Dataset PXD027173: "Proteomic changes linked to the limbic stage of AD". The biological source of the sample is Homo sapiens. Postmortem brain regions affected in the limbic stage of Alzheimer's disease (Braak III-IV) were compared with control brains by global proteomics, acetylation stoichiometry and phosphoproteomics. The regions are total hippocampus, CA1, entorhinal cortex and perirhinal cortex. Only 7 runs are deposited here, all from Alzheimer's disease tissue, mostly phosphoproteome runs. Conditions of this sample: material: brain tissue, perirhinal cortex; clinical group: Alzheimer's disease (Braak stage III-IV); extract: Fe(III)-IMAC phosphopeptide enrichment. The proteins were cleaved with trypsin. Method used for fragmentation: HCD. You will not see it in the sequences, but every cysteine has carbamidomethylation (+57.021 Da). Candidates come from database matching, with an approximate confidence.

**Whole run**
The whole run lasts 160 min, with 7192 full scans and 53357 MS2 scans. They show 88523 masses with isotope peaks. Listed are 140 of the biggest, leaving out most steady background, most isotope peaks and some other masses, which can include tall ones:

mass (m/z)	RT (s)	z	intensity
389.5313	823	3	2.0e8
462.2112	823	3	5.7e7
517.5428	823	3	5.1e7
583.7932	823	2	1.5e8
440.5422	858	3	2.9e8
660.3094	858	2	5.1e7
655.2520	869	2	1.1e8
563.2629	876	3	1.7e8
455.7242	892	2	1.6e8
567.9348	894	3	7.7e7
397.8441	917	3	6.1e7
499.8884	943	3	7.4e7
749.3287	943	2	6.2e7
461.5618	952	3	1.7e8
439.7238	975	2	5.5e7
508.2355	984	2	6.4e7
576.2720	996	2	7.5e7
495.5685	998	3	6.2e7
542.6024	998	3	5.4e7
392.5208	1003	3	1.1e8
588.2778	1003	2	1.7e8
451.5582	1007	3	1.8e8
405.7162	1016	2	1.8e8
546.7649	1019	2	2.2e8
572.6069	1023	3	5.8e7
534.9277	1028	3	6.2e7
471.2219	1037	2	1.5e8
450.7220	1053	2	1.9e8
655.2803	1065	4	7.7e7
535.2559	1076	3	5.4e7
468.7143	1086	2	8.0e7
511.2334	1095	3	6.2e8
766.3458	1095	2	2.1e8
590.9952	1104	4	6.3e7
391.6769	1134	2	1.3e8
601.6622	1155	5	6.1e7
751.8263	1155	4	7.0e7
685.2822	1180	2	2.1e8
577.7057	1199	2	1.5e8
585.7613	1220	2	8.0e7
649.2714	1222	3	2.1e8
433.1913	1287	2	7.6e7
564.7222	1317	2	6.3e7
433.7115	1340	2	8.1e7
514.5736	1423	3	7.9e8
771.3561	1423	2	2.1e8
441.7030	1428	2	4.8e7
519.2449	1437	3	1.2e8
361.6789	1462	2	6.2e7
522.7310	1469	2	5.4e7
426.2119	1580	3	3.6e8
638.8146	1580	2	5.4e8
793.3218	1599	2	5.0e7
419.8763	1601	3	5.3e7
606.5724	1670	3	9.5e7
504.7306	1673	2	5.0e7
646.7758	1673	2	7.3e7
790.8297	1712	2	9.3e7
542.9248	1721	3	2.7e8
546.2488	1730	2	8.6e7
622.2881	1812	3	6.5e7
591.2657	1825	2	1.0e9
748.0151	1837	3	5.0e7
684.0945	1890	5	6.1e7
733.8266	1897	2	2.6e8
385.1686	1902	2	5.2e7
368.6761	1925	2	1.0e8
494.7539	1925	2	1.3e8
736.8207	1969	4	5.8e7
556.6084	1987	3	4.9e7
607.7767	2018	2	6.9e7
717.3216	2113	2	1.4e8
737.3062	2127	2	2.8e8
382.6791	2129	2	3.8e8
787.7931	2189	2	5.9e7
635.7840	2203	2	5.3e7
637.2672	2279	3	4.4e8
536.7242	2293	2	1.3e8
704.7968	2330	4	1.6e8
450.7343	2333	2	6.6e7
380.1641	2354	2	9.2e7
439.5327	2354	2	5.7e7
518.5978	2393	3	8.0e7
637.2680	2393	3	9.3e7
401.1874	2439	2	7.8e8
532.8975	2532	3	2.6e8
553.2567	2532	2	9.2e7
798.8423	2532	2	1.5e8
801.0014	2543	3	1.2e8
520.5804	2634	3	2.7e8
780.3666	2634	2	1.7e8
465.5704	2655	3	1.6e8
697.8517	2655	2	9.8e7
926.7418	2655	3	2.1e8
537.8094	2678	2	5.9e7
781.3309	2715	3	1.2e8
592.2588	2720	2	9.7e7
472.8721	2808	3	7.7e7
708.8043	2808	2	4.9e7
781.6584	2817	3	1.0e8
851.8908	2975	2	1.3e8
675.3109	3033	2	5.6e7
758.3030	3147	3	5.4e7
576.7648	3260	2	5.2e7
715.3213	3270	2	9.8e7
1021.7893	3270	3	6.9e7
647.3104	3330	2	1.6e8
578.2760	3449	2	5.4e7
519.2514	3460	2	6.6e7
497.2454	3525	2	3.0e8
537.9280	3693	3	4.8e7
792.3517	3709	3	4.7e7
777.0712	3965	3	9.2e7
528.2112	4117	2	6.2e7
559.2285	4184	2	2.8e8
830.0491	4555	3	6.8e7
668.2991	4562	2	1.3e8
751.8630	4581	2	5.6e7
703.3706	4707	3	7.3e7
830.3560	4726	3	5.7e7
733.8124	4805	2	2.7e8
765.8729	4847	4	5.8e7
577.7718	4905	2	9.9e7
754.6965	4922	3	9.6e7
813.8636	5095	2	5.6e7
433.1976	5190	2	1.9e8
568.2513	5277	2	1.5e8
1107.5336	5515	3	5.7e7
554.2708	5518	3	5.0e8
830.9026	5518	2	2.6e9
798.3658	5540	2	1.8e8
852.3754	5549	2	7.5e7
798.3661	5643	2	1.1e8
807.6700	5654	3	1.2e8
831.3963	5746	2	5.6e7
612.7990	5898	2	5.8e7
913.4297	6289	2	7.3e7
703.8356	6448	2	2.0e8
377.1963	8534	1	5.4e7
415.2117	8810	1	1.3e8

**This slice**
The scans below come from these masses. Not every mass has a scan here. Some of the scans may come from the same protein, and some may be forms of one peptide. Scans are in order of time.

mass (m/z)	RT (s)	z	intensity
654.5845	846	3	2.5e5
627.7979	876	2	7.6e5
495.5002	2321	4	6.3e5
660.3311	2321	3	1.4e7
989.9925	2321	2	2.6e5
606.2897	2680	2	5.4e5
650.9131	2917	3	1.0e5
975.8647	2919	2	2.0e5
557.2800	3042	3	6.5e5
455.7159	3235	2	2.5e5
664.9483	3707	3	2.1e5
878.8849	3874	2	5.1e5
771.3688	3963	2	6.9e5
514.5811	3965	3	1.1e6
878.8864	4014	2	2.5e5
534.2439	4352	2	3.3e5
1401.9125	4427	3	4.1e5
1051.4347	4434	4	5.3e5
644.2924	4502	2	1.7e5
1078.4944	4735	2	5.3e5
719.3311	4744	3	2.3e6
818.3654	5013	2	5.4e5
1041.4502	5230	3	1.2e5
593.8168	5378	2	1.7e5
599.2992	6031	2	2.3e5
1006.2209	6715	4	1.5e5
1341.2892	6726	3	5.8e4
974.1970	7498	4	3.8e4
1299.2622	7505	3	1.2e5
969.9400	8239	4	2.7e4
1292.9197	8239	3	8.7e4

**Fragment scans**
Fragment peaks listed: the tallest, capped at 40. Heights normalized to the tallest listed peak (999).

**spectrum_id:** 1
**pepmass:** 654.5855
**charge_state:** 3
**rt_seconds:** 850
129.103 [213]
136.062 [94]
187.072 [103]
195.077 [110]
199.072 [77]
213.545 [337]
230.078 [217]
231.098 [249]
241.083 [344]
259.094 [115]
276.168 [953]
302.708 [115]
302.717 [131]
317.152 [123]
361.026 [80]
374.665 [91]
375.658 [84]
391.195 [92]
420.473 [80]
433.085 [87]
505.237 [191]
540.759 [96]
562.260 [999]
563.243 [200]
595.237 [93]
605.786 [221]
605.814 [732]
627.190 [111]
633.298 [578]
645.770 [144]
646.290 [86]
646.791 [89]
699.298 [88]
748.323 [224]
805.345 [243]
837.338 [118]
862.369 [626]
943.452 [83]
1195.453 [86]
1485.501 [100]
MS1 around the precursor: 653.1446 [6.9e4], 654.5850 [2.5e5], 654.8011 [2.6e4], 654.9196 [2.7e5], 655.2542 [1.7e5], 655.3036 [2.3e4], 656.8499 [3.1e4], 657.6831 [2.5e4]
Peptide: EEENKSS[Phospho]SEGGDAGNDTR
How sure: 35%
Next best: EEENKSSS[Phospho]EGGDAGNDTR (30%); EEENKS[Phospho]SSEGGDAGNDTR (30%)
From: Hepatoma-derived growth factor-related protein 3 (HDGFL3, Q9Y3E1)
Interpreted peaks (best match):
- 187.072: internal EG
- 230.078: internal ND
- 231.098: a2
- 241.083: b2-H2O
- 259.094: b2
- 276.168: y2
- 317.152: y6(2+)
- 374.665: y7(2+)
- 391.195: y3
- 505.237: y4
- 562.260: y5
- 633.298: y6
- 699.298: b6-H2O
- 748.323: y7
- 805.345: y8
- 862.369: y9

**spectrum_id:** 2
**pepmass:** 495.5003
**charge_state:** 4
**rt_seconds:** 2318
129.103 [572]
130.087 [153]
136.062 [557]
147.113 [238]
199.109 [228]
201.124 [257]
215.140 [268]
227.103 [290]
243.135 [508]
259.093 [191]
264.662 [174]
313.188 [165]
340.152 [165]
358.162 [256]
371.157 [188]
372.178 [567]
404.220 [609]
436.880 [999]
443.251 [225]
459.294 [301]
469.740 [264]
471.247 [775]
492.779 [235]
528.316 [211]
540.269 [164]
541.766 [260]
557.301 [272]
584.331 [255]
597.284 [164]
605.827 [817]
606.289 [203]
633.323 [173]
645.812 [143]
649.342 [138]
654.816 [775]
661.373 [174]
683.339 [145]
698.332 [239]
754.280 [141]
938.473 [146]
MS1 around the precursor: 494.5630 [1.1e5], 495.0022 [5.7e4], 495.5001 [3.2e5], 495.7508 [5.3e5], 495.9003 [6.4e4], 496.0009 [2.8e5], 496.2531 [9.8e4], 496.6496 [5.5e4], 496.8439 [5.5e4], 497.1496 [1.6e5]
Peptide: IEEVLSPEGSPSKS[Phospho]PSKK
How sure: 98%
From: Gamma-adducin (ADD3, Q9UEY8)
Interpreted peaks:
- 129.103: y1-H2O
- 130.087: y1-NH3
- 147.113: y1
- 199.109: internal PE-CO
- 201.124: internal LS
- 215.140: a2
- 227.103: internal PE
- 243.135: b2
- 259.093: internal EE
- 264.662: y5-H3PO4(2+)
- 313.188: internal PSK
- 340.152: internal EEV-H2O
- 358.162: internal EEV
- 371.157: internal SPEG
- 372.178: b3
- 436.880: y12(3+)
- 443.251: a4
- 459.294: y4
- 469.740: y8(2+)
- 471.247: b4
- 492.779: y10-H3PO4(2+)
- 528.316: y5-H3PO4
- 541.766: y10(2+)
- 557.301: y11-H3PO4(2+)
- 584.331: b5
- 597.284: y11-H2O(2+)
- 605.827: y12-H3PO4(2+)
- 606.289: y11(2+)
- 645.812: y12-H2O(2+)
- 649.342: y13-H3PO4(2+)
- 654.816: y12(2+)
- 698.332: y13(2+)
- 938.473: y8

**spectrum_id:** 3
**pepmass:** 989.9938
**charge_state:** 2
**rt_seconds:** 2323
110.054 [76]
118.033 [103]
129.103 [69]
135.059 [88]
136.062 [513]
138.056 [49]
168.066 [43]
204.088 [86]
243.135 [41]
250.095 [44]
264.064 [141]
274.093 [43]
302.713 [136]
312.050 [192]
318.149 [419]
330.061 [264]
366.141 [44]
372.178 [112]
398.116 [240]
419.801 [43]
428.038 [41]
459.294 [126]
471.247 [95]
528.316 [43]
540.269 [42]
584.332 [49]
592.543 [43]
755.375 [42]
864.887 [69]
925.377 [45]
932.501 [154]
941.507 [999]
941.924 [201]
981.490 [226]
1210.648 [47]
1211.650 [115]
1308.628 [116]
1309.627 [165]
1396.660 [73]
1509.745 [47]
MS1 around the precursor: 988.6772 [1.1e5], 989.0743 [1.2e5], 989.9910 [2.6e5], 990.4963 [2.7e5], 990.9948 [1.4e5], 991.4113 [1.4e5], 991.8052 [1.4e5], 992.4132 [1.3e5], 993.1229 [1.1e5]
Same neutral mass as scan 2, in a different charge state and at about the same time. Recurring here: that scan's b2, b3, b4, b5 and y4.
Peptide: IEEVLSPEGSPSKS[Phospho]PSKK
How sure: 80%
Next best: none of these (20%)
From: Gamma-adducin (ADD3, Q9UEY8), if the peptide is right
Interpreted peaks:
- 129.103: y1-H2O
- 243.135: b2
- 372.178: b3
- 459.294: y4
- 471.247: b4
- 528.316: y5-H3PO4
- 584.332: b5
- 981.490: precursor-NH3(2+)
- 1210.648: y12-H3PO4
- 1308.628: y12
- 1309.627: y12 isotope

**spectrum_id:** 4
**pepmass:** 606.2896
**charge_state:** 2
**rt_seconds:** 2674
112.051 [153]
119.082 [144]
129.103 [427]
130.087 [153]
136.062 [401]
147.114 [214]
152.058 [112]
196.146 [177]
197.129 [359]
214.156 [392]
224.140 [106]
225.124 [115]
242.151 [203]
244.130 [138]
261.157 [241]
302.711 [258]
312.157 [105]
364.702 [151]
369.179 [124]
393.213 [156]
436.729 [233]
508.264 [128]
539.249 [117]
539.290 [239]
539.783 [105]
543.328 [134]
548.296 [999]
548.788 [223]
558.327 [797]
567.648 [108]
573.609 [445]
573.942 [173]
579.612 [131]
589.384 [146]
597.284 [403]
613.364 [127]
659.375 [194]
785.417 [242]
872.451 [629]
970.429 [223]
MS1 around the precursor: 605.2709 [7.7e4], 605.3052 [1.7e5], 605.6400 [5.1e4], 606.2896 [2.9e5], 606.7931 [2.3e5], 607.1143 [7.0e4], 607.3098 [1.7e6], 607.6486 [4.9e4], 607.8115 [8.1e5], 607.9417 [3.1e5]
Peptide: QLSGS[Phospho]TPSLNK
How sure: 95%
Next best: QLSGST[Phospho]PSLNK (5%)
From: Protein furry homolog (FRY, Q5TBA9)
Interpreted peaks (best match):
- 129.103: y1-H2O
- 130.087: y1-NH3
- 147.114: y1
- 214.156: a2
- 224.140: b2-H2O
- 225.124: b2-NH3
- 242.151: b2
- 244.130: y2-NH3
- 261.157: y2
- 312.157: b3-NH3
- 364.702: y7-H3PO4(2+)
- 369.179: b4-NH3
- 393.213: y8-H3PO4(2+)
- 436.729: y9-H3PO4(2+)
- 558.327: y5
- 597.284: precursor-H2O(2+)
- 659.375: y6
- 785.417: y8-H3PO4
- 872.451: y9-H3PO4
- 970.429: y9

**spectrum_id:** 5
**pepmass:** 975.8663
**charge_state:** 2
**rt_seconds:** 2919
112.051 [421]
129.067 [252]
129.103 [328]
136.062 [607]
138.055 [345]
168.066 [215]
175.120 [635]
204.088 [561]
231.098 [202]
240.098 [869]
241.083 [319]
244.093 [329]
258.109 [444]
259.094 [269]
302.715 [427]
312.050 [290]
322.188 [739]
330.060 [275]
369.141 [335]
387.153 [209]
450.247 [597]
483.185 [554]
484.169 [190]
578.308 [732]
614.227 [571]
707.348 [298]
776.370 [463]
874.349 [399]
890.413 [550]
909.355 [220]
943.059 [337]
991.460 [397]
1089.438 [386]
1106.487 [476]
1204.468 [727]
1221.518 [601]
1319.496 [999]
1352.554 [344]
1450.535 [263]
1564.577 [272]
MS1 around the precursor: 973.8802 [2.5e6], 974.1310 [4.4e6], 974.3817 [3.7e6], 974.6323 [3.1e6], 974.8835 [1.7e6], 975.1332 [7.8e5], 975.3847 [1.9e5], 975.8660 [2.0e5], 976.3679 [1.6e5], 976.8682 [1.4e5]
Peptide: EQENMDDTNS[Phospho]EQQFR
How sure: 99%
From: Protein furry homolog (FRY, Q5TBA9)
Interpreted peaks:
- 175.120: y1
- 240.098: b2-H2O
- 241.083: b2-NH3
- 244.093: internal EN
- 258.109: b2
- 322.188: y2
- 369.141: b3-H2O
- 387.153: b3
- 450.247: y3
- 483.185: b4-H2O
- 484.169: b4-NH3
- 578.308: y4
- 614.227: b5-H2O
- 707.348: y5
- 776.370: y6-H3PO4
- 874.349: y6
- 890.413: y7-H3PO4
- 991.460: y8-H3PO4
- 1089.438: y8
- 1106.487: y9-H3PO4
- 1204.468: y9
- 1221.518: y10-H3PO4
- 1319.496: y10
- 1352.554: y11-H3PO4
- 1450.535: y11
- 1564.577: y12

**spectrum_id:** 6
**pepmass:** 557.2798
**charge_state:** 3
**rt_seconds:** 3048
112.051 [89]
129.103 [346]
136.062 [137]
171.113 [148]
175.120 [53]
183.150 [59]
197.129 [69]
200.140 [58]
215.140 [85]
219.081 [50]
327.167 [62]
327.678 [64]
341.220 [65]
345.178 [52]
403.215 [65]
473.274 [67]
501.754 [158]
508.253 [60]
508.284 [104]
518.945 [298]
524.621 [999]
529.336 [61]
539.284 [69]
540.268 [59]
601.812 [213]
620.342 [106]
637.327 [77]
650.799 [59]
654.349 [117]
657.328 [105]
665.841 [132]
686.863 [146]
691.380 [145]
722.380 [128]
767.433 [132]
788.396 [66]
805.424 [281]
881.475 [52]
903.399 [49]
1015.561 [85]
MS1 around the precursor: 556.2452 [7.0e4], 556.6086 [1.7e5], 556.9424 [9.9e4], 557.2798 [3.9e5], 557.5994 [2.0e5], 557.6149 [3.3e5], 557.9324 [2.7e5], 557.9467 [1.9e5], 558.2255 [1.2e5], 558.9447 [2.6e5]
Peptide: KAVEEPLNAFKES[Phospho]K
How sure: 99%
From: Leukocyte surface antigen CD47 (CD47, Q08722)
Interpreted peaks:
- 129.103: y1-H2O
- 171.113: internal AV
- 200.140: b2
- 327.678: b6(2+)
- 345.178: y3-H3PO4
- 403.215: y7-H3PO4(2+)
- 473.274: y4-H3PO4
- 508.284: y9-H3PO4(2+)
- 524.621: precursor-H3PO4(3+)
- 539.284: b5-H2O
- 540.268: b5-NH3
- 620.342: y5-H3PO4
- 637.327: b6-NH3
- 654.349: b6
- 686.863: y12-H3PO4(2+)
- 691.380: y6-H3PO4
- 722.380: y13-H3PO4(2+)
- 767.433: b7
- 805.424: y7-H3PO4
- 881.475: b8
- 903.399: y7
- 1015.561: y9-H3PO4

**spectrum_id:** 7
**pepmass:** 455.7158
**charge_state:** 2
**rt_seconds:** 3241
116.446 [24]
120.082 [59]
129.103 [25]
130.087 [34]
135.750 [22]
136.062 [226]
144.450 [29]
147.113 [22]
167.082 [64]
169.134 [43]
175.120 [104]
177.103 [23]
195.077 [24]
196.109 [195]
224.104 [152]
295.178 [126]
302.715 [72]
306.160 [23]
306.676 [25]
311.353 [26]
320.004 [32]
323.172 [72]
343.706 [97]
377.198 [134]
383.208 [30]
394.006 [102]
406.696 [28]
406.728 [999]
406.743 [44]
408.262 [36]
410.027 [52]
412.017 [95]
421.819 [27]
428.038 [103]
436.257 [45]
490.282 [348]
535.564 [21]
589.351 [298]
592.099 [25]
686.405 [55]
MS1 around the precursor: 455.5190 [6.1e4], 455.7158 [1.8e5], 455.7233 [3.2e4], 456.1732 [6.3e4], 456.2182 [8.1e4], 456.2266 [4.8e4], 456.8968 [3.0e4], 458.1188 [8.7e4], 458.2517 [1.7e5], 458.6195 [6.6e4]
Peptide: GS[Phospho]PVLAMR
How sure: 99%
From: Striated muscle preferentially expressed protein kinase (SPEG, Q15772)
Interpreted peaks:
- 175.120: y1
- 224.104: b3-H3PO4
- 295.178: y5(2+)
- 306.160: y2
- 323.172: b4-H3PO4
- 343.706: y6(2+)
- 377.198: y3
- 406.728: precursor-H3PO4(2+)
- 436.257: b5-H3PO4
- 490.282: y4
- 589.351: y5
- 686.405: y6

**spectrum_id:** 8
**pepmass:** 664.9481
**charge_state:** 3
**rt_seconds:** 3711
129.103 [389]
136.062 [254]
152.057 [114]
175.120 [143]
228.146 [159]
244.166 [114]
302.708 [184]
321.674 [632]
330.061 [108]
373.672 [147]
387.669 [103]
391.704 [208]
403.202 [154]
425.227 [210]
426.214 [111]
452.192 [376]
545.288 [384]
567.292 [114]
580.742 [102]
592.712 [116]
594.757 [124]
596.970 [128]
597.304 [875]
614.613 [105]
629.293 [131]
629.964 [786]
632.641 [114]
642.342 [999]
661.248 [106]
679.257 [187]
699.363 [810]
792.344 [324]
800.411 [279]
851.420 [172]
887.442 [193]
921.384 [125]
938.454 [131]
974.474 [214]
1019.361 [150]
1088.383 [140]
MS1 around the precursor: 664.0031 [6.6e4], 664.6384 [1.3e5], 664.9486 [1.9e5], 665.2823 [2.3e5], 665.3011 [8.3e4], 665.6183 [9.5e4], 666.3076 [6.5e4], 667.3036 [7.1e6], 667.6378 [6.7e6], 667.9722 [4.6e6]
Peptide: RAS[Phospho]QSS[Phospho]LESSTGPPCIR
How sure: 45%
Next best: RAS[Phospho]QS[Phospho]SLESSTGPPCIR (40%); RASQS[Phospho]S[Phospho]LESSTGPPCIR (10%)
From: Regulating synaptic membrane exocytosis protein 1 (RIMS1, Q86UR5)
Interpreted peaks (best match):
- 175.120: y1
- 228.146: b2
- 321.674: y5(2+)
- 391.704: y7-H2O(2+)
- 425.227: b4-H3PO4
- 545.288: y4
- 642.342: y5
- 679.257: b6-H3PO4
- 699.363: y6
- 792.344: b7-H3PO4
- 800.411: y7
- 887.442: y8
- 921.384: b8-H3PO4
- 974.474: y9
- 1019.361: b8
- 1088.383: b9-H2O

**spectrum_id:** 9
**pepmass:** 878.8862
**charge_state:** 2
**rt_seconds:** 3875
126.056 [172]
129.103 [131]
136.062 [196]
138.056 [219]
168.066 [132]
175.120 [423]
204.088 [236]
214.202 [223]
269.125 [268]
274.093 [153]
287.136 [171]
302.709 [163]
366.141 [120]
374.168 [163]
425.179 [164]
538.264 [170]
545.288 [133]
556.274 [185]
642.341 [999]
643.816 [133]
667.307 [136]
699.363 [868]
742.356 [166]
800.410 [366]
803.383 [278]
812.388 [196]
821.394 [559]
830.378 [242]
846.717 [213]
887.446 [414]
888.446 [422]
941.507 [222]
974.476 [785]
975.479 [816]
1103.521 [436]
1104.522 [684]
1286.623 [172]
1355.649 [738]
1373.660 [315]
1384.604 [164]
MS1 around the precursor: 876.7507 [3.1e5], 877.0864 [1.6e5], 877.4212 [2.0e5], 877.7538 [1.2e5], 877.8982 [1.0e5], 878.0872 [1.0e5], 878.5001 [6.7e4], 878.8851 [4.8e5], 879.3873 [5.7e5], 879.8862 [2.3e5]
Peptide: ASQSS[Phospho]LESSTGPPCIR
How sure: 90%
Next best: ASQS[Phospho]SLESSTGPPCIR (10%)
From: Regulating synaptic membrane exocytosis protein 1 (RIMS1, Q86UR5)
Interpreted peaks (best match):
- 175.120: y1
- 269.125: b3-H2O
- 287.136: b3
- 374.168: b4
- 545.288: y4
- 556.274: b6-H3PO4
- 642.341: y5
- 699.363: y6
- 800.410: y7
- 887.446: y8
- 888.446: y8 isotope
- 974.476: y9
- 975.479: y9 isotope
- 1103.521: y10

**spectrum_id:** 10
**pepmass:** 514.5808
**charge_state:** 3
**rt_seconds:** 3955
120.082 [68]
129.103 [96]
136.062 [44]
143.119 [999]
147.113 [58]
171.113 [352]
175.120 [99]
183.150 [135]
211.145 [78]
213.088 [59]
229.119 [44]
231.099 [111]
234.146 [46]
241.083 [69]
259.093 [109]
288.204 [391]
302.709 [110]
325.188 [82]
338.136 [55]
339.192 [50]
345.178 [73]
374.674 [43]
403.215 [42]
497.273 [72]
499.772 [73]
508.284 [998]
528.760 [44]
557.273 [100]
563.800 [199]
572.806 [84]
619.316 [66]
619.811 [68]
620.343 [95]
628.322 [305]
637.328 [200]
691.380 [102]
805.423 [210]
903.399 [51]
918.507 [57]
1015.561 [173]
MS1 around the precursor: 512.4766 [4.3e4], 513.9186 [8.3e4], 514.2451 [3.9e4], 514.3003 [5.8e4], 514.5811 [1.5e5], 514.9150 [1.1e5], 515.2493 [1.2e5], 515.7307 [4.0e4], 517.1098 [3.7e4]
Peptide: AVEEPLNAFKES[Phospho]K
How sure: 99%
From: Leukocyte surface antigen CD47 (CD47, Q08722)
Interpreted peaks:
- 120.082: imm(F)
- 129.103: y1-H2O
- 143.119: a2
- 147.113: y1
- 171.113: b2
- 183.150: internal PL-CO
- 211.145: internal PL
- 229.119: internal VE
- 231.099: internal EE-CO
- 241.083: internal EE-H2O
- 259.093: internal EE
- 325.188: internal PLN
- 345.178: y3-H3PO4
- 403.215: y7-H3PO4(2+)
- 508.284: y9-H3PO4(2+)
- 557.273: y9(2+)
- 572.806: y10-H3PO4(2+)
- 620.343: y5-H3PO4
- 637.328: y11-H3PO4(2+)
- 691.380: y6-H3PO4
- 805.423: y7-H3PO4
- 903.399: y7
- 918.507: y8-H3PO4
- 1015.561: y9-H3PO4

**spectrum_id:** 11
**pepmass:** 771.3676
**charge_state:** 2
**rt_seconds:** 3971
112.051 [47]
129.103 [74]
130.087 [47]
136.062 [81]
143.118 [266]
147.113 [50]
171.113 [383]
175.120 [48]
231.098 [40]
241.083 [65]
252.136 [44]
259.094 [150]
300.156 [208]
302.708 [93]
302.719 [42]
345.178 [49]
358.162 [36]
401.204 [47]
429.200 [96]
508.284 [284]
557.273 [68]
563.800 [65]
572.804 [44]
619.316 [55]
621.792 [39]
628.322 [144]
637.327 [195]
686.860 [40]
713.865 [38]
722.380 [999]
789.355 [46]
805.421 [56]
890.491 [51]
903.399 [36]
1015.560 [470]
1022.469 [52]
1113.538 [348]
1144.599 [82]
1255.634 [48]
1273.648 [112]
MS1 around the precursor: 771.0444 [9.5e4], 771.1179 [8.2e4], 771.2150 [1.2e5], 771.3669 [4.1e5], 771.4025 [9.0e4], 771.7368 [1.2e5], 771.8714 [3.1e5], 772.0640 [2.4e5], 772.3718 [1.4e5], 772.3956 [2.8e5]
The same neutral mass as scan 10, at another charge and at about the same time. The peaks in common include that scan's b2, y1, y7 and y9(2+).
Peptide: AVEEPLNAFKES[Phospho]K
How sure: 99%
From: Leukocyte surface antigen CD47 (CD47, Q08722)
Interpreted peaks:
- 129.103: y1-H2O
- 130.087: y1-NH3
- 143.118: a2
- 147.113: y1
- 171.113: b2
- 231.098: internal EE-CO
- 241.083: internal EE-H2O
- 259.094: internal EE
- 300.156: b3
- 345.178: y3-H3PO4
- 358.162: internal VEE
- 401.204: a4
- 429.200: b4
- 508.284: y9-H3PO4(2+)
- 557.273: y9(2+)
- 572.804: y10-H3PO4(2+)
- 621.792: y10(2+)
- 637.327: y11-H3PO4(2+)
- 686.860: y12-H3PO4(2+)
- 722.380: precursor-H3PO4(2+)
- 789.355: y6
- 805.421: y7-H3PO4
- 903.399: y7
- 1015.560: y9-H3PO4
- 1113.538: y9
- 1144.599: y10-H3PO4
- 1273.648: y11-H3PO4

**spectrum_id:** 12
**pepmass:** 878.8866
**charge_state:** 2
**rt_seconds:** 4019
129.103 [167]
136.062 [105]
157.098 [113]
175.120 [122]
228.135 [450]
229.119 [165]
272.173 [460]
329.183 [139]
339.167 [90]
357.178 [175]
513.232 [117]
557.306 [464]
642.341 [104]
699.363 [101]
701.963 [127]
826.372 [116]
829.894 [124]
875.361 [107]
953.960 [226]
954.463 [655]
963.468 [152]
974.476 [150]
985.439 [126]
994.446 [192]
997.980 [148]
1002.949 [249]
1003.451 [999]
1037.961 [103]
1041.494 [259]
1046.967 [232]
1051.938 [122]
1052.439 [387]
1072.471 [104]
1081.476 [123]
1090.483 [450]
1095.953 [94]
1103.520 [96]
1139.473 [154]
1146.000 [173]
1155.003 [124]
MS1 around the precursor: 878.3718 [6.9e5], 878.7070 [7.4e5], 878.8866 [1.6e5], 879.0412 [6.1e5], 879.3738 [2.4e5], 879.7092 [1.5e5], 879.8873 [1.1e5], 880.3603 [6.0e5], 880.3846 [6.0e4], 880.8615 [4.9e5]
Peptide: ASQS[Phospho]SLESSTGPPCIR
How sure: 45%
Next best: ASQSS[Phospho]LESSTGPPCIR (40%); AS[Phospho]QSSLESSTGPPCIR (5%)
From: Regulating synaptic membrane exocytosis protein 1 (RIMS1, Q86UR5)
Interpreted peaks (best match):
- 175.120: y1
- 642.341: y5
- 699.363: y6
- 829.894: precursor-H3PO4(2+)
- 974.476: y9
- 1103.520: y10

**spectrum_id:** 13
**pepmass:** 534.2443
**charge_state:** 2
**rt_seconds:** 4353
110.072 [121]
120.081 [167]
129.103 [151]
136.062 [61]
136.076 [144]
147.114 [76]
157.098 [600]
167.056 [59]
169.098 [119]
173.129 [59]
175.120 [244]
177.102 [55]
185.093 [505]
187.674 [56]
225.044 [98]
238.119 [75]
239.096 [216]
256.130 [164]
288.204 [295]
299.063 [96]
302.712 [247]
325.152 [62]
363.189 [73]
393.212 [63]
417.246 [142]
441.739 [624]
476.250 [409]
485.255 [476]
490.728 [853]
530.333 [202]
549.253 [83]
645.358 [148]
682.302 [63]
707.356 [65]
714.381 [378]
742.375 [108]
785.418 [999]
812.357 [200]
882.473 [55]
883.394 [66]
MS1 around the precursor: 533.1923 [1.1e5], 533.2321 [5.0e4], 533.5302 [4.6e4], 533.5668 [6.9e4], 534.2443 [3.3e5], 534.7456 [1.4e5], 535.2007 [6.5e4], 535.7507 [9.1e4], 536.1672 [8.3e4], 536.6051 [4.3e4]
Peptide: SPAS[Phospho]DLELR
How sure: 99%
From: Striated muscle preferentially expressed protein kinase (SPEG, Q15772)
Interpreted peaks:
- 157.098: a2
- 169.098: internal PA
- 175.120: y1
- 185.093: b2
- 238.119: b3-H2O
- 256.130: b3
- 288.204: y2
- 325.152: b4-H3PO4
- 393.212: y7-H3PO4(2+)
- 417.246: y3
- 441.739: y8-H3PO4(2+)
- 485.255: precursor-H3PO4(2+)
- 490.728: y8(2+)
- 530.333: y4
- 645.358: y5
- 682.302: b7-H3PO4
- 714.381: y6-H3PO4
- 785.418: y7-H3PO4
- 812.357: y6
- 882.473: y8-H3PO4
- 883.394: y7

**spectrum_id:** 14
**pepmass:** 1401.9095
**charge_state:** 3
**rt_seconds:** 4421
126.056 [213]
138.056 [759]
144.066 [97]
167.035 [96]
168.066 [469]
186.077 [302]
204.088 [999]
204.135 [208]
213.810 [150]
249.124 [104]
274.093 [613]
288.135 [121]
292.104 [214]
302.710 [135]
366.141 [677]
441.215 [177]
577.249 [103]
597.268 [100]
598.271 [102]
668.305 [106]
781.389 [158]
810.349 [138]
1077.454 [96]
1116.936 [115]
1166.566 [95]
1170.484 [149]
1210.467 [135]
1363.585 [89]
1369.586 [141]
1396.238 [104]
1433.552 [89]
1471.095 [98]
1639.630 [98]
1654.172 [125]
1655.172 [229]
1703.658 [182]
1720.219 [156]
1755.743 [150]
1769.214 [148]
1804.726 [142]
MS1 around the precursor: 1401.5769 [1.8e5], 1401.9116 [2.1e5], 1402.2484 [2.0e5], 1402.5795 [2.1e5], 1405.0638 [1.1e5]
Peptide: FTGYQAIQQQSSSETEGEGGNTADASS[Phospho]EEEGDRVEEDGK at M+1
How sure: 15%
Next best: FTGYQAIQQQSSSETEGEGGNTADAS[Phospho]SEEEGDRVEEDGK at M+1 (15%); FTGYQAIQQQSSS[Phospho]ETEGEGGNTADASSEEEGDRVEEDGK at M+1 (5%); FTGYQAIQQQS[Phospho]SSETEGEGGNTADASSEEEGDRVEEDGK at M+1 (5%); none of these (60%)
From: Hepatoma-derived growth factor-related protein 3 (HDGFL3, Q9Y3E1), if the peptide is right
Interpreted peaks (best match):
- 204.135: y2
- 249.124: b2
- 288.135: b3-H2O
- 577.249: y5
- 597.268: b5
- 598.271: b5 isotope
- 668.305: b6
- 781.389: b7

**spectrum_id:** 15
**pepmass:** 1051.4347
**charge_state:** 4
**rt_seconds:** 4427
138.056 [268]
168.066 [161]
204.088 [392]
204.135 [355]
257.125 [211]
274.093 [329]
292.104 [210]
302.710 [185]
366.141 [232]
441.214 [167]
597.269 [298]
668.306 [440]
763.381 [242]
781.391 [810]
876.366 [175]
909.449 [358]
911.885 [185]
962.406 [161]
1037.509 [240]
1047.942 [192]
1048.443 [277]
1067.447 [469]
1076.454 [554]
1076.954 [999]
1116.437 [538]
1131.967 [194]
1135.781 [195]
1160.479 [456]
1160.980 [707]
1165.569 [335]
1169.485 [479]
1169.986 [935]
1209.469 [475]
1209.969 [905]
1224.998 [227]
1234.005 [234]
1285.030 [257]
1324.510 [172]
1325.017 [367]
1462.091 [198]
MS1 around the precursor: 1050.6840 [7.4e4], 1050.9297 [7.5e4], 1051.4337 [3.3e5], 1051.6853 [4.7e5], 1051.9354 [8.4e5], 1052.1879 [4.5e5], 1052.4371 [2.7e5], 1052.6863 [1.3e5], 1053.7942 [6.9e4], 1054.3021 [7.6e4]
Peptide: FTGYQAIQQQSSSETEGEGGNT[Phospho]ADASSEEEGDRVEEDGK
How sure: 60%
Next best: FTGYQAIQQQSSS[Phospho]ETEGEGGNTADASSEEEGDRVEEDGK (10%); FTGYQAIQQQSS[Phospho]SETEGEGGNTADASSEEEGDRVEEDGK (10%); none of these (20%)
From: Hepatoma-derived growth factor-related protein 3 (HDGFL3, Q9Y3E1), if the peptide is right
Interpreted peaks (best match):
- 204.135: y2
- 257.125: internal QQ
- 597.269: b5
- 668.306: b6
- 763.381: b7-H2O
- 781.391: b7
- 876.366: y16(2+)
- 909.449: b8
- 911.885: y17(2+)
- 1037.509: b9
- 1067.447: y21-H3PO4(2+)
- 1116.437: y21(2+)
- 1131.967: y22-H3PO4(2+)
- 1160.479: y23-H3PO4(2+)
- 1160.980: y23-H3PO4(2+) isotope
- 1165.569: b10
- 1209.469: y23(2+)
- 1209.969: y23(2+) isotope
- 1224.998: y24-H3PO4(2+)
- 1324.510: y25(2+)
- 1325.017: y25(2+) isotope

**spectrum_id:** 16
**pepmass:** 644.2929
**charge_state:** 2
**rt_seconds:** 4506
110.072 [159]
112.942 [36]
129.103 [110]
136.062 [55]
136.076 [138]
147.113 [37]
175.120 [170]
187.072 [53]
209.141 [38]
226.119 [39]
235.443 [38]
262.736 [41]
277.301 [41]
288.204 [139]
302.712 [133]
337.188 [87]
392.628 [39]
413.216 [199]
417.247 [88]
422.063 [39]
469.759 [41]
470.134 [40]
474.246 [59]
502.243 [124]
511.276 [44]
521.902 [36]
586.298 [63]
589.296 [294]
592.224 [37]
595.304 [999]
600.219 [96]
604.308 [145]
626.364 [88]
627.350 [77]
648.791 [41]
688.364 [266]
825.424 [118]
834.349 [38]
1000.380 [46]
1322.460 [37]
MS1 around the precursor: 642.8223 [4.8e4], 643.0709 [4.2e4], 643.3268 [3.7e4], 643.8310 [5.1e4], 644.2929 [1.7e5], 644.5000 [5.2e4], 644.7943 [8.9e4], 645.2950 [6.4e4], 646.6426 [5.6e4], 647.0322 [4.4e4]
Peptide: [Gln->pyro-Glu]-QGT[Phospho]LHVGDEIR
How sure: 99%
From: Peripheral plasma membrane protein CASK (CASK, O14936)
Interpreted peaks:
- 110.072: imm(H)
- 175.120: y1
- 288.204: y2
- 413.216: y7(2+)
- 417.247: y3
- 469.759: y8(2+)
- 502.243: b5-H3PO4
- 511.276: y9-H3PO4(2+)
- 589.296: y5
- 595.304: precursor-H3PO4(2+)
- 600.219: b5
- 688.364: y6
- 825.424: y7
- 1000.380: b9

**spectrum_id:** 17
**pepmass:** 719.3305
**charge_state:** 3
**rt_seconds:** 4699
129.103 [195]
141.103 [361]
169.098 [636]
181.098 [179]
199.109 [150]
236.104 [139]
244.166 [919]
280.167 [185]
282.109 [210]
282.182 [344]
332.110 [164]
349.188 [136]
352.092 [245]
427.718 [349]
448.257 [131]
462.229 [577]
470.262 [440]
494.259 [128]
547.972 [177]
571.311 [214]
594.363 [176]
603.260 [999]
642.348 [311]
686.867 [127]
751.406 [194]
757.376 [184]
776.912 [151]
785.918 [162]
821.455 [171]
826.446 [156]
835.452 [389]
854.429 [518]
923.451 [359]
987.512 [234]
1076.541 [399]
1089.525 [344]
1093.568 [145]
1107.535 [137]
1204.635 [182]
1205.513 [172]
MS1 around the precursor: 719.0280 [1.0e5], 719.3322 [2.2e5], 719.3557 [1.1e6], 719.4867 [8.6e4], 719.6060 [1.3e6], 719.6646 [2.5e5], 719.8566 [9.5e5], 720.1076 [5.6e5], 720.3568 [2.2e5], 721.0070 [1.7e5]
Peptide: [Acetyl]-SSDASQGVITT[Phospho]PPPPSMPHK
How sure: 35%
Next best: [Acetyl]-SSDASQGVIT[Phospho]TPPPPSMPHK (15%); [Acetyl]-SSDAS[Phospho]QGVITTPPPPSMPHK (10%); none of these (40%)
From: Gamma-adducin (ADD3, Q9UEY8), if the peptide is right
Interpreted peaks (best match):
- 129.103: y1-H2O
- 332.110: b3
- 494.259: y9(2+)
- 987.512: y9

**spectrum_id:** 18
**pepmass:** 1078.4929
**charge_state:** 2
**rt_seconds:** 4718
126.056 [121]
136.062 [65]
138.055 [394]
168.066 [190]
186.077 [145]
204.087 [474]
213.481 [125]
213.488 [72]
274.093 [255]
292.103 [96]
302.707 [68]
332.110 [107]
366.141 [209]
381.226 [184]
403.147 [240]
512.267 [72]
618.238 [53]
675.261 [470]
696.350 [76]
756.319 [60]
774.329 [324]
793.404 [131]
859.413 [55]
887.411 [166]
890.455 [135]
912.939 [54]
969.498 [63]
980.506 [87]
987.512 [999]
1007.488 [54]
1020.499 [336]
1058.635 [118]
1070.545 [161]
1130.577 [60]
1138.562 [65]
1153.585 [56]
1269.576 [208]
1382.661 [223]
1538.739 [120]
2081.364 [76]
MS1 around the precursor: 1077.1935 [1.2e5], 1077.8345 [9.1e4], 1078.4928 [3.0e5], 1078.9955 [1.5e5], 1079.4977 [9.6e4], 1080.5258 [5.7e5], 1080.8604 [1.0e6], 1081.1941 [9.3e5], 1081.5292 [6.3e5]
Peptide: [Acetyl]-SSDASQGVITT[Phospho]PPPPSMPHK
How sure: 98%
From: Gamma-adducin (ADD3, Q9UEY8)
Interpreted peaks:
- 332.110: b3
- 381.226: y3
- 403.147: b4
- 512.267: y4
- 618.238: b6
- 675.261: b7
- 696.350: y6
- 756.319: b8-H2O
- 774.329: b8
- 793.404: y7
- 859.413: a9
- 887.411: b9
- 890.455: y8
- 912.939: y17(2+)
- 969.498: y9-H2O
- 987.512: y9
- 1070.545: y10-H3PO4
- 1269.576: y11
- 1382.661: y12
- 1538.739: y14

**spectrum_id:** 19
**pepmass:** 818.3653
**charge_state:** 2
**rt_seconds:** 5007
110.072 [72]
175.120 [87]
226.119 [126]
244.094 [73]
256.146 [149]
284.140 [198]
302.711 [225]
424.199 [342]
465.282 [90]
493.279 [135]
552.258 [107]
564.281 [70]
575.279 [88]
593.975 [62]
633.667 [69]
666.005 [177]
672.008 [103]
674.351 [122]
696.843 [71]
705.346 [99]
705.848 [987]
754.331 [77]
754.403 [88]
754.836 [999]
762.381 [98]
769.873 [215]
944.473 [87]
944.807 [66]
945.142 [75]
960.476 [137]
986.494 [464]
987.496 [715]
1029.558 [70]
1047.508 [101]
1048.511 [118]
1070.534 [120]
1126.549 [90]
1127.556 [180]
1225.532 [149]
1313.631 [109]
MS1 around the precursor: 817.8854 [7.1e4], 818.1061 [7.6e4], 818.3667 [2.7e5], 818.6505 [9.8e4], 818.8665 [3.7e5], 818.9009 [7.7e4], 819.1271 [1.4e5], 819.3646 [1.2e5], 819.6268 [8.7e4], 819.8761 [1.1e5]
Peptide: GAPWGT[Phospho]PGASQEELR
How sure: 90%
From: Striated muscle preferentially expressed protein kinase (SPEG, Q15772)
Interpreted peaks:
- 175.120: y1
- 226.119: b3
- 552.258: b6-H3PO4
- 674.351: y5
- 705.346: y13-H3PO4(2+)
- 754.331: y13(2+)
- 986.494: y9
- 1126.549: y11-H3PO4

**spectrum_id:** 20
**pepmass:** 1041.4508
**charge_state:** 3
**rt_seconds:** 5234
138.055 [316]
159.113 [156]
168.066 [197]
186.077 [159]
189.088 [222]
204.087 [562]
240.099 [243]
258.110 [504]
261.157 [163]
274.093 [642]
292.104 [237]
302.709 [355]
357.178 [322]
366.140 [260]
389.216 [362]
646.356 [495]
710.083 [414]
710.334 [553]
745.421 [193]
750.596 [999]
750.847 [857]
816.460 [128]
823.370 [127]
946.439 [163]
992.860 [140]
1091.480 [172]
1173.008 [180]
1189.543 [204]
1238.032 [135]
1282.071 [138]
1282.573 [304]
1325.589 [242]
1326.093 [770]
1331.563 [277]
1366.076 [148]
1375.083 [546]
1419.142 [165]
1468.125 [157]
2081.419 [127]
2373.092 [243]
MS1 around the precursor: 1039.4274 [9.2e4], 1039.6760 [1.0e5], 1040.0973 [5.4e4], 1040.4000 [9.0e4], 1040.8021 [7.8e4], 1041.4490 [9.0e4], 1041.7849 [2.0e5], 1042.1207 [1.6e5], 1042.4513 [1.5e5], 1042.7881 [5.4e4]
Peptide: STSVSGEMYTLEHNDGSQS[Phospho]DTAVGTVGAGGK
How sure: 60%
Next best: STSVSGEMYTLEHNDGS[Phospho]QSDTAVGTVGAGGK (20%); STSVSGEMYTLEHNDGSQSDT[Phospho]AVGTVGAGGK (5%); STSVSGEMYT[Phospho]LEHNDGSQSDTAVGTVGAGGK (5%)
From: Regulating synaptic membrane exocytosis protein 1 (RIMS1, Q86UR5)
Interpreted peaks (best match):
- 189.088: b2
- 258.110: b3-H2O
- 261.157: y3
- 357.178: b4-H2O
- 389.216: y5
- 646.356: y8
- 745.421: y9
- 816.460: y10
- 1238.032: y24(2+)
- 1282.071: y26-H3PO4(2+)
- 1282.573: y26-H3PO4(2+) isotope
- 1325.589: y27-H3PO4(2+)
- 1366.076: y27-NH3(2+)

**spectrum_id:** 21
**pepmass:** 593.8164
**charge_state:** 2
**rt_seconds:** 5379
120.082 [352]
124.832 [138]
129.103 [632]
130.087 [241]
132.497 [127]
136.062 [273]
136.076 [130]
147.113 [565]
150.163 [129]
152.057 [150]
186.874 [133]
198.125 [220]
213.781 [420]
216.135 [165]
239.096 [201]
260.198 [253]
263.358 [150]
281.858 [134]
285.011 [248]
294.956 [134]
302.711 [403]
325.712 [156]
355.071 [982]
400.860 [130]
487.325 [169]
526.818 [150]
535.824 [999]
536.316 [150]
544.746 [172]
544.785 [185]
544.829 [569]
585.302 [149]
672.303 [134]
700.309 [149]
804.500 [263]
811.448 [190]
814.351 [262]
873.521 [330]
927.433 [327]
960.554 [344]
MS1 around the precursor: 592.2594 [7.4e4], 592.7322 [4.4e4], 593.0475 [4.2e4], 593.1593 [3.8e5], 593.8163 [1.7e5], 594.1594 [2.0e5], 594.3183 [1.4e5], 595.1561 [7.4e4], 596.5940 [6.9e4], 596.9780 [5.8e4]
Peptide: KSS[Phospho]GFLNLIK
How sure: 95%
From: F-actin-uncapping protein LRRC16A (CARMIL1, Q5VZK9)
Interpreted peaks:
- 120.082: imm(F)
- 129.103: y1-H2O
- 130.087: y1-NH3
- 147.113: y1
- 198.125: b2-H2O
- 216.135: b2
- 260.198: y2
- 487.325: y4
- 544.829: precursor-H3PO4(2+)
- 585.302: precursor-NH3(2+)
- 700.309: b6
- 804.500: y7
- 814.351: b7
- 873.521: y8-H3PO4
- 927.433: b8
- 960.554: y9-H3PO4

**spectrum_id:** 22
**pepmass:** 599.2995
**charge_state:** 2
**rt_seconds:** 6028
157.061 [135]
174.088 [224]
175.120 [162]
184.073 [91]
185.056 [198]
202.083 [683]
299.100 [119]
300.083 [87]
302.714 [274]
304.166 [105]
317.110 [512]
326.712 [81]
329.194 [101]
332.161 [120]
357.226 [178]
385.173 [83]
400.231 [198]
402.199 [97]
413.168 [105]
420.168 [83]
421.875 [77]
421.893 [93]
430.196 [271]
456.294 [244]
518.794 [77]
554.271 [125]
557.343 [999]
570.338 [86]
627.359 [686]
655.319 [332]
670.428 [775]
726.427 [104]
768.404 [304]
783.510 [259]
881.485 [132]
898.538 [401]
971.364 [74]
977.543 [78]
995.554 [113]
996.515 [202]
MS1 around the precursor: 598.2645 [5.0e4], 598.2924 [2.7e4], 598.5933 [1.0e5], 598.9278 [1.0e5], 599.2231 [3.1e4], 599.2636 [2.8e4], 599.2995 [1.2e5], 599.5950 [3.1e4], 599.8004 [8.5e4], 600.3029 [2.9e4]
Peptide: NSDLLTVLS[Phospho]R
How sure: 99%
From: Protein furry homolog (FRY, Q5TBA9)
Interpreted peaks:
- 174.088: a2
- 175.120: y1
- 184.073: b2-H2O
- 185.056: b2-NH3
- 202.083: b2
- 299.100: b3-H2O
- 300.083: b3-NH3
- 317.110: b3
- 357.226: y3-H3PO4
- 402.199: a4
- 413.168: b4-NH3
- 430.196: b4
- 456.294: y4-H3PO4
- 554.271: y4
- 557.343: y5-H3PO4
- 655.319: y5
- 670.428: y6-H3PO4
- 768.404: y6
- 783.510: y7-H3PO4
- 881.485: y7
- 898.538: y8-H3PO4
- 996.515: y8

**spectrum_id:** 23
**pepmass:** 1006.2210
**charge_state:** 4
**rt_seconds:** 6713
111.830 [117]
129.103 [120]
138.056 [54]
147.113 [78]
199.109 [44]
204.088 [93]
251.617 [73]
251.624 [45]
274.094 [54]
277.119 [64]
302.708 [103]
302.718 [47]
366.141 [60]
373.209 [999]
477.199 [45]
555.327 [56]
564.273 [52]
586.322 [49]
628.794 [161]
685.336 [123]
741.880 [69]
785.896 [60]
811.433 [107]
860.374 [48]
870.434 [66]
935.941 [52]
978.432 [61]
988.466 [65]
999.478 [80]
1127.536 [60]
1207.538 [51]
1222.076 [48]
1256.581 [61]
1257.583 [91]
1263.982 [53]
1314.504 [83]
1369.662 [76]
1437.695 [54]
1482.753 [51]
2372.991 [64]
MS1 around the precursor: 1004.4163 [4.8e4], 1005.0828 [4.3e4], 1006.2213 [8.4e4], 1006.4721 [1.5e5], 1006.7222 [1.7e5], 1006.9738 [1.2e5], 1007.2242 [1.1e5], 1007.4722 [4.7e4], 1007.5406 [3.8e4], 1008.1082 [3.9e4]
Peptide: KQQGLEDAEQELLSDDASSVSQIQSQTQS[Phospho]PQNVPEK
How sure: 90%
From: Gamma-adducin (ADD3, Q9UEY8)
Interpreted peaks:
- 129.103: y1-H2O
- 147.113: y1
- 373.209: y3
- 555.327: b5
- 564.273: b10(2+)
- 586.322: y5
- 628.794: b11(2+)
- 685.336: b12(2+)
- 741.880: b13(2+)
- 811.433: y7
- 870.434: b8
- 935.941: b17(2+)
- 978.432: y8
- 999.478: b9
- 1127.536: b10
- 1207.538: y10
- 1256.581: b11
- 1257.583: b11 isotope
- 1369.662: b12
- 1482.753: b13

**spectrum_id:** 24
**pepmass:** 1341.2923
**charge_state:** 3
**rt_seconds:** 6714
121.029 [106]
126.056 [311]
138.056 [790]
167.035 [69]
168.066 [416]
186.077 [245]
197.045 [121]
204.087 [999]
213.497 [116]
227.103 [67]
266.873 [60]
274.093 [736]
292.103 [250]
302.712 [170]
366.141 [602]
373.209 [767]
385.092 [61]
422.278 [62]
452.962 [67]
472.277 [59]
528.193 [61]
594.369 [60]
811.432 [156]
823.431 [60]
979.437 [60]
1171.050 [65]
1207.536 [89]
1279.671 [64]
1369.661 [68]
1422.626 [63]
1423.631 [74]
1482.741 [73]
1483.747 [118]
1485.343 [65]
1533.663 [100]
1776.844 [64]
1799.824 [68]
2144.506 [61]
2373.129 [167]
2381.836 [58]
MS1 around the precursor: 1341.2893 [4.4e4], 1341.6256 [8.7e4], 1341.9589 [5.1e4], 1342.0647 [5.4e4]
The same neutral mass as scan 23, at another charge and at about the same time. The peaks in common include scan 23's b12, b13, y3, y7 and y10.
Peptide: KQQGLEDAEQELLSDDASSVSQIQSQTQS[Phospho]PQNVPEK
How sure: 85%
Next best: none of these (15%)
From: Gamma-adducin (ADD3, Q9UEY8)
Interpreted peaks:
- 373.209: y3
- 472.277: y4
- 811.432: y7
- 1171.050: b22-H2O(2+)
- 1207.536: y10
- 1369.661: b12
- 1422.626: y12
- 1423.631: y12 isotope
- 1482.741: b13
- 1483.747: b13 isotope
- 1533.663: y13-NH3
- 1799.824: b16

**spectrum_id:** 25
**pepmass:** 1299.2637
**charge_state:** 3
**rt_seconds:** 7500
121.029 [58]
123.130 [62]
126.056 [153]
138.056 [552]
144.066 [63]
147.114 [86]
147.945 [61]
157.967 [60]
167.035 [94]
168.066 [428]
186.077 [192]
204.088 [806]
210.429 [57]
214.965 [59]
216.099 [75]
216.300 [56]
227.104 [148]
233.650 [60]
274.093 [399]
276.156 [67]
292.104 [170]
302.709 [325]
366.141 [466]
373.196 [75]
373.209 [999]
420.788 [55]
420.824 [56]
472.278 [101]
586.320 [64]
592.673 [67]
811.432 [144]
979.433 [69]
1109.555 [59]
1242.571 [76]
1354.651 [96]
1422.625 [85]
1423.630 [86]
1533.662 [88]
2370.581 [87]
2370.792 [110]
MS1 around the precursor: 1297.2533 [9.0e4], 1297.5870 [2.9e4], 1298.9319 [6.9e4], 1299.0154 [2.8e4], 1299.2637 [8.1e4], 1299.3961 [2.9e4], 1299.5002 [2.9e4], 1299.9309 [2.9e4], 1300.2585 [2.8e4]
Peptide: QQGLEDAEQELLSDDASSVSQIQSQTQS[Phospho]PQNVPEK at M+2
How sure: 80%
Next best: QQGLEDAEQELLSDDASSVSQIQSQT[Phospho]QSPQNVPEK at M+2 (5%)
From: Gamma-adducin (ADD3, Q9UEY8)
Interpreted peaks (best match):
- 147.114: y1
- 276.156: y2
- 373.209: y3
- 472.278: y4
- 586.320: y5
- 811.432: y7
- 1109.555: y10-H3PO4
- 1354.651: b12
- 1422.625: y12
- 1423.630: y12 isotope
- 1533.662: y13-NH3

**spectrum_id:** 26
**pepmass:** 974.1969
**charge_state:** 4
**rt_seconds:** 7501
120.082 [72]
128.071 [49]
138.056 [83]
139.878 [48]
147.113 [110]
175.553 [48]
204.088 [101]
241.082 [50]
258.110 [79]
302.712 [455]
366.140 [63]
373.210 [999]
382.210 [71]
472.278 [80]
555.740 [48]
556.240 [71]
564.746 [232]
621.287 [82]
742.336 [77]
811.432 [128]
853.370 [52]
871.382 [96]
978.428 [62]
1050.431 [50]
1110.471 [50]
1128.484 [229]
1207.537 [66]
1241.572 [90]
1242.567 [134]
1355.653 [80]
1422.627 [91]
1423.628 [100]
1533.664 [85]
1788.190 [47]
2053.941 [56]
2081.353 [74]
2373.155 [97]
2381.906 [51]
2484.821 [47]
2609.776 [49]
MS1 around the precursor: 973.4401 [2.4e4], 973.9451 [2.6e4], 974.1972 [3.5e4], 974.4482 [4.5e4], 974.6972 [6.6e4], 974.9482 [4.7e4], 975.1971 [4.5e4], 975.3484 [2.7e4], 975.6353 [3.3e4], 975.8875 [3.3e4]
Relative to scan 23, the neutral mass is about 128.10 Da lighter. Shared peaks include that scan's y1, y3, y7, y8 and y10. Shifted by that mass: scan 23's b8 to 742.336 (b7 here), b9 to 871.382 (b8 here), b11 to 1128.484 (b10 here), b12 to 1241.572 (b11 here).
Peptide: QQGLEDAEQELLSDDASSVSQIQSQTQS[Phospho]PQNVPEK
How sure: 90%
From: Gamma-adducin (ADD3, Q9UEY8)
Interpreted peaks:
- 147.113: y1
- 258.110: internal EQ
- 373.210: y3
- 472.278: y4
- 742.336: b7
- 811.432: y7
- 853.370: b8-H2O
- 871.382: b8
- 978.428: y8
- 1110.471: b10-H2O
- 1128.484: b10
- 1207.537: y10
- 1241.572: b11
- 1242.567: b11 isotope
- 1422.627: y12
- 1423.628: y12 isotope
- 1533.664: y13-NH3

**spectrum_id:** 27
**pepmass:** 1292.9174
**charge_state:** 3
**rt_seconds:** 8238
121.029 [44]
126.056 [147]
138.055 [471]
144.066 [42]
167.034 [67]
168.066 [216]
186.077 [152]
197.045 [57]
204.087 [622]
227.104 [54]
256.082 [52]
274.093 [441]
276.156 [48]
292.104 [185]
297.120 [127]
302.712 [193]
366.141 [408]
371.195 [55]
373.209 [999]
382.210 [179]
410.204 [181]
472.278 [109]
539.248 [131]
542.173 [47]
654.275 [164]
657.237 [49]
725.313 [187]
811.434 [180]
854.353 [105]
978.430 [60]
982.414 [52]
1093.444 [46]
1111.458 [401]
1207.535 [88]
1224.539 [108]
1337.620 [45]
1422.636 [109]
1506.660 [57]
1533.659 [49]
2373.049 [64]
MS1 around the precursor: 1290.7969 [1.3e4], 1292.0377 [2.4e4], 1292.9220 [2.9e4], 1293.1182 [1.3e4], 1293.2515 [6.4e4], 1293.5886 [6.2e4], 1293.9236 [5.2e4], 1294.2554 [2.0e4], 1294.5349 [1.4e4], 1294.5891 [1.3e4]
Relative to scan 26, this peptide measures about 17.03 Da lighter. Recurring here: that scan's y3, y4, y7, y8, y10 and y12. Moved by the same mass: that scan's b7 to 725.313, b8 to 854.353, b10 to 1111.458, b11 to 1224.539.
Peptide: [Gln->pyro-Glu]-QQGLEDAEQELLSDDASSVSQIQSQTQS[Phospho]PQNVPEK
How sure: 98%
From: Gamma-adducin (ADD3, Q9UEY8)
Interpreted peaks:
- 227.104: internal PE
- 276.156: y2
- 297.120: b3
- 371.195: internal QEL
- 373.209: y3
- 382.210: a4
- 410.204: b4
- 472.278: y4
- 539.248: b5
- 654.275: b6
- 725.313: b7
- 811.434: y7
- 854.353: b8
- 978.430: y8
- 982.414: b9
- 1093.444: b10-H2O
- 1111.458: b10
- 1207.535: y10
- 1224.539: b11
- 1337.620: b12
- 1422.636: y12
- 1533.659: y13-NH3

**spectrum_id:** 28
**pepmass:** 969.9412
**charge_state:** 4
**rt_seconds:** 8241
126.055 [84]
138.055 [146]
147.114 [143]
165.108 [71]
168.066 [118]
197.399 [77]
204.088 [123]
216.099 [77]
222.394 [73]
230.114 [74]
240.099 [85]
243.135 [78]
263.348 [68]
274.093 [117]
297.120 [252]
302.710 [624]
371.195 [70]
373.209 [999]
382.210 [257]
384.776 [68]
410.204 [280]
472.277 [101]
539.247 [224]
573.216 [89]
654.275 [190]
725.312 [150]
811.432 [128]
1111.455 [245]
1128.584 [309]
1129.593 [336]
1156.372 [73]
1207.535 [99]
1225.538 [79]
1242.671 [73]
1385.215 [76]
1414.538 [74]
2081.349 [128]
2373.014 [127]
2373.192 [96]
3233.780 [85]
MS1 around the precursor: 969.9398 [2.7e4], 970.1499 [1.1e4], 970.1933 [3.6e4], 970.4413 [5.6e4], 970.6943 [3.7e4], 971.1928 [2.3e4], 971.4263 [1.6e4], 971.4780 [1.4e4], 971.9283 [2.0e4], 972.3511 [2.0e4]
The same neutral mass as scan 27, in a different charge state and at about the same time. Shared peaks include that scan's b5, b6, b7, b10, y3, y4, y7 and y10.
Peptide: [Gln->pyro-Glu]-QQGLEDAEQELLSDDASSVSQIQSQTQS[Phospho]PQNVPEK
How sure: 80%
Next best: [Gln->pyro-Glu]-QQGLEDAEQELLSDDASSVSQIQSQT[Phospho]QSPQNVPEK (5%); none of these (15%)
From: Gamma-adducin (ADD3, Q9UEY8)
Interpreted peaks (best match):
- 147.114: y1
- 216.099: internal SQ
- 230.114: internal QT
- 240.099: b2
- 243.135: internal LE
- 297.120: b3
- 371.195: internal QEL
- 373.209: y3
- 382.210: a4
- 410.204: b4
- 472.277: y4
- 539.247: b5
- 654.275: b6
- 725.312: b7
- 811.432: y7
- 1111.455: b10
- 1207.535: y10

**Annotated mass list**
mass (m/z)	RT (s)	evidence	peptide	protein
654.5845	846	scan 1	EEENKSS[Phospho]SEGGDAGNDTR (site uncertain)	HDGFL3
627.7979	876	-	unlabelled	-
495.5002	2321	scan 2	IEEVLSPEGSPSKS[Phospho]PSKK	ADD3
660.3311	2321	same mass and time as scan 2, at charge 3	IEEVLSPEGSPSKS[Phospho]PSKK	ADD3
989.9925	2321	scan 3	IEEVLSPEGSPSKS[Phospho]PSKK (uncertain)	ADD3, if the peptide is right
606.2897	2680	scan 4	QLSGS[Phospho]TPSLNK (site uncertain)	FRY
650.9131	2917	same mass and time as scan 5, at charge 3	EQENMDDTNS[Phospho]EQQFR	FRY
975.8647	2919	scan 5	EQENMDDTNS[Phospho]EQQFR	FRY
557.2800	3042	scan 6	KAVEEPLNAFKES[Phospho]K	CD47
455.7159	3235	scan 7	GS[Phospho]PVLAMR	SPEG
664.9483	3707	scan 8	RAS[Phospho]QSS[Phospho]LESSTGPPCIR (site uncertain)	RIMS1
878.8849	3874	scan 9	ASQSS[Phospho]LESSTGPPCIR (site uncertain)	RIMS1
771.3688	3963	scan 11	AVEEPLNAFKES[Phospho]K	CD47
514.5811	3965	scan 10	AVEEPLNAFKES[Phospho]K	CD47
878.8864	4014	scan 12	ASQS[Phospho]SLESSTGPPCIR (site uncertain)	RIMS1
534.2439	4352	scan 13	SPAS[Phospho]DLELR	SPEG
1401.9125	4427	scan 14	FTGYQAIQQQSSSETEGEGGNTADASS[Phospho]EEEGDRVEEDGK at M+1 (only a guess)	HDGFL3, if the peptide is right
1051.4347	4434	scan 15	FTGYQAIQQQSSSETEGEGGNT[Phospho]ADASSEEEGDRVEEDGK (uncertain)	HDGFL3, if the peptide is right
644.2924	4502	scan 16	[Gln->pyro-Glu]-QGT[Phospho]LHVGDEIR	CASK
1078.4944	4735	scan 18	[Acetyl]-SSDASQGVITT[Phospho]PPPPSMPHK	ADD3
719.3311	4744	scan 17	[Acetyl]-SSDASQGVITT[Phospho]PPPPSMPHK (only a guess)	ADD3, if the peptide is right
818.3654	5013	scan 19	GAPWGT[Phospho]PGASQEELR	SPEG
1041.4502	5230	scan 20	STSVSGEMYTLEHNDGSQS[Phospho]DTAVGTVGAGGK (site uncertain)	RIMS1
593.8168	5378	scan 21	KSS[Phospho]GFLNLIK	CARMIL1
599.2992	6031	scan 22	NSDLLTVLS[Phospho]R	FRY
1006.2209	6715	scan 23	KQQGLEDAEQELLSDDASSVSQIQSQTQS[Phospho]PQNVPEK	ADD3
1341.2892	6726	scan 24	KQQGLEDAEQELLSDDASSVSQIQSQTQS[Phospho]PQNVPEK	ADD3
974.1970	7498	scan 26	QQGLEDAEQELLSDDASSVSQIQSQTQS[Phospho]PQNVPEK	ADD3
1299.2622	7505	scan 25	QQGLEDAEQELLSDDASSVSQIQSQTQS[Phospho]PQNVPEK at M+2 (site uncertain)	ADD3
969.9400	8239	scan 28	[Gln->pyro-Glu]-QQGLEDAEQELLSDDASSVSQIQSQTQS[Phospho]PQNVPEK (site uncertain)	ADD3
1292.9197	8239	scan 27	[Gln->pyro-Glu]-QQGLEDAEQELLSDDASSVSQIQSQTQS[Phospho]PQNVPEK	ADD3

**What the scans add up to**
- Scans 2, 18, 23, 24, 25, 26, 27 and 28: 4 peptides of Gamma-adducin (ADD3, Q9UEY8). These scans cover residues 2-21, 572-607 and 668-685 of its 706 residues. Scans 3 and 17 may belong here too.
- Scans 4, 5 and 22: 3 peptides of Protein furry homolog (FRY, Q5TBA9). These scans cover residues 1928-1937, 2442-2456 and 2503-2513 of its 3013 residues.
- Scans 6, 10 and 11: 2 peptides of Leukocyte surface antigen CD47 (CD47, Q08722). These scans cover residues 304-317 of its 323 residues.
- Scans 7, 13 and 19: 3 peptides of Striated muscle preferentially expressed protein kinase (SPEG, Q15772). These scans cover residues 444-458, 485-493 and 2447-2454 of its 3267 residues.
- Scans 8, 9, 12 and 20: 3 peptides of Regulating synaptic membrane exocytosis protein 1 (RIMS1, Q86UR5). These scans cover residues 1398-1428 and 1675-1691 of its 1692 residues.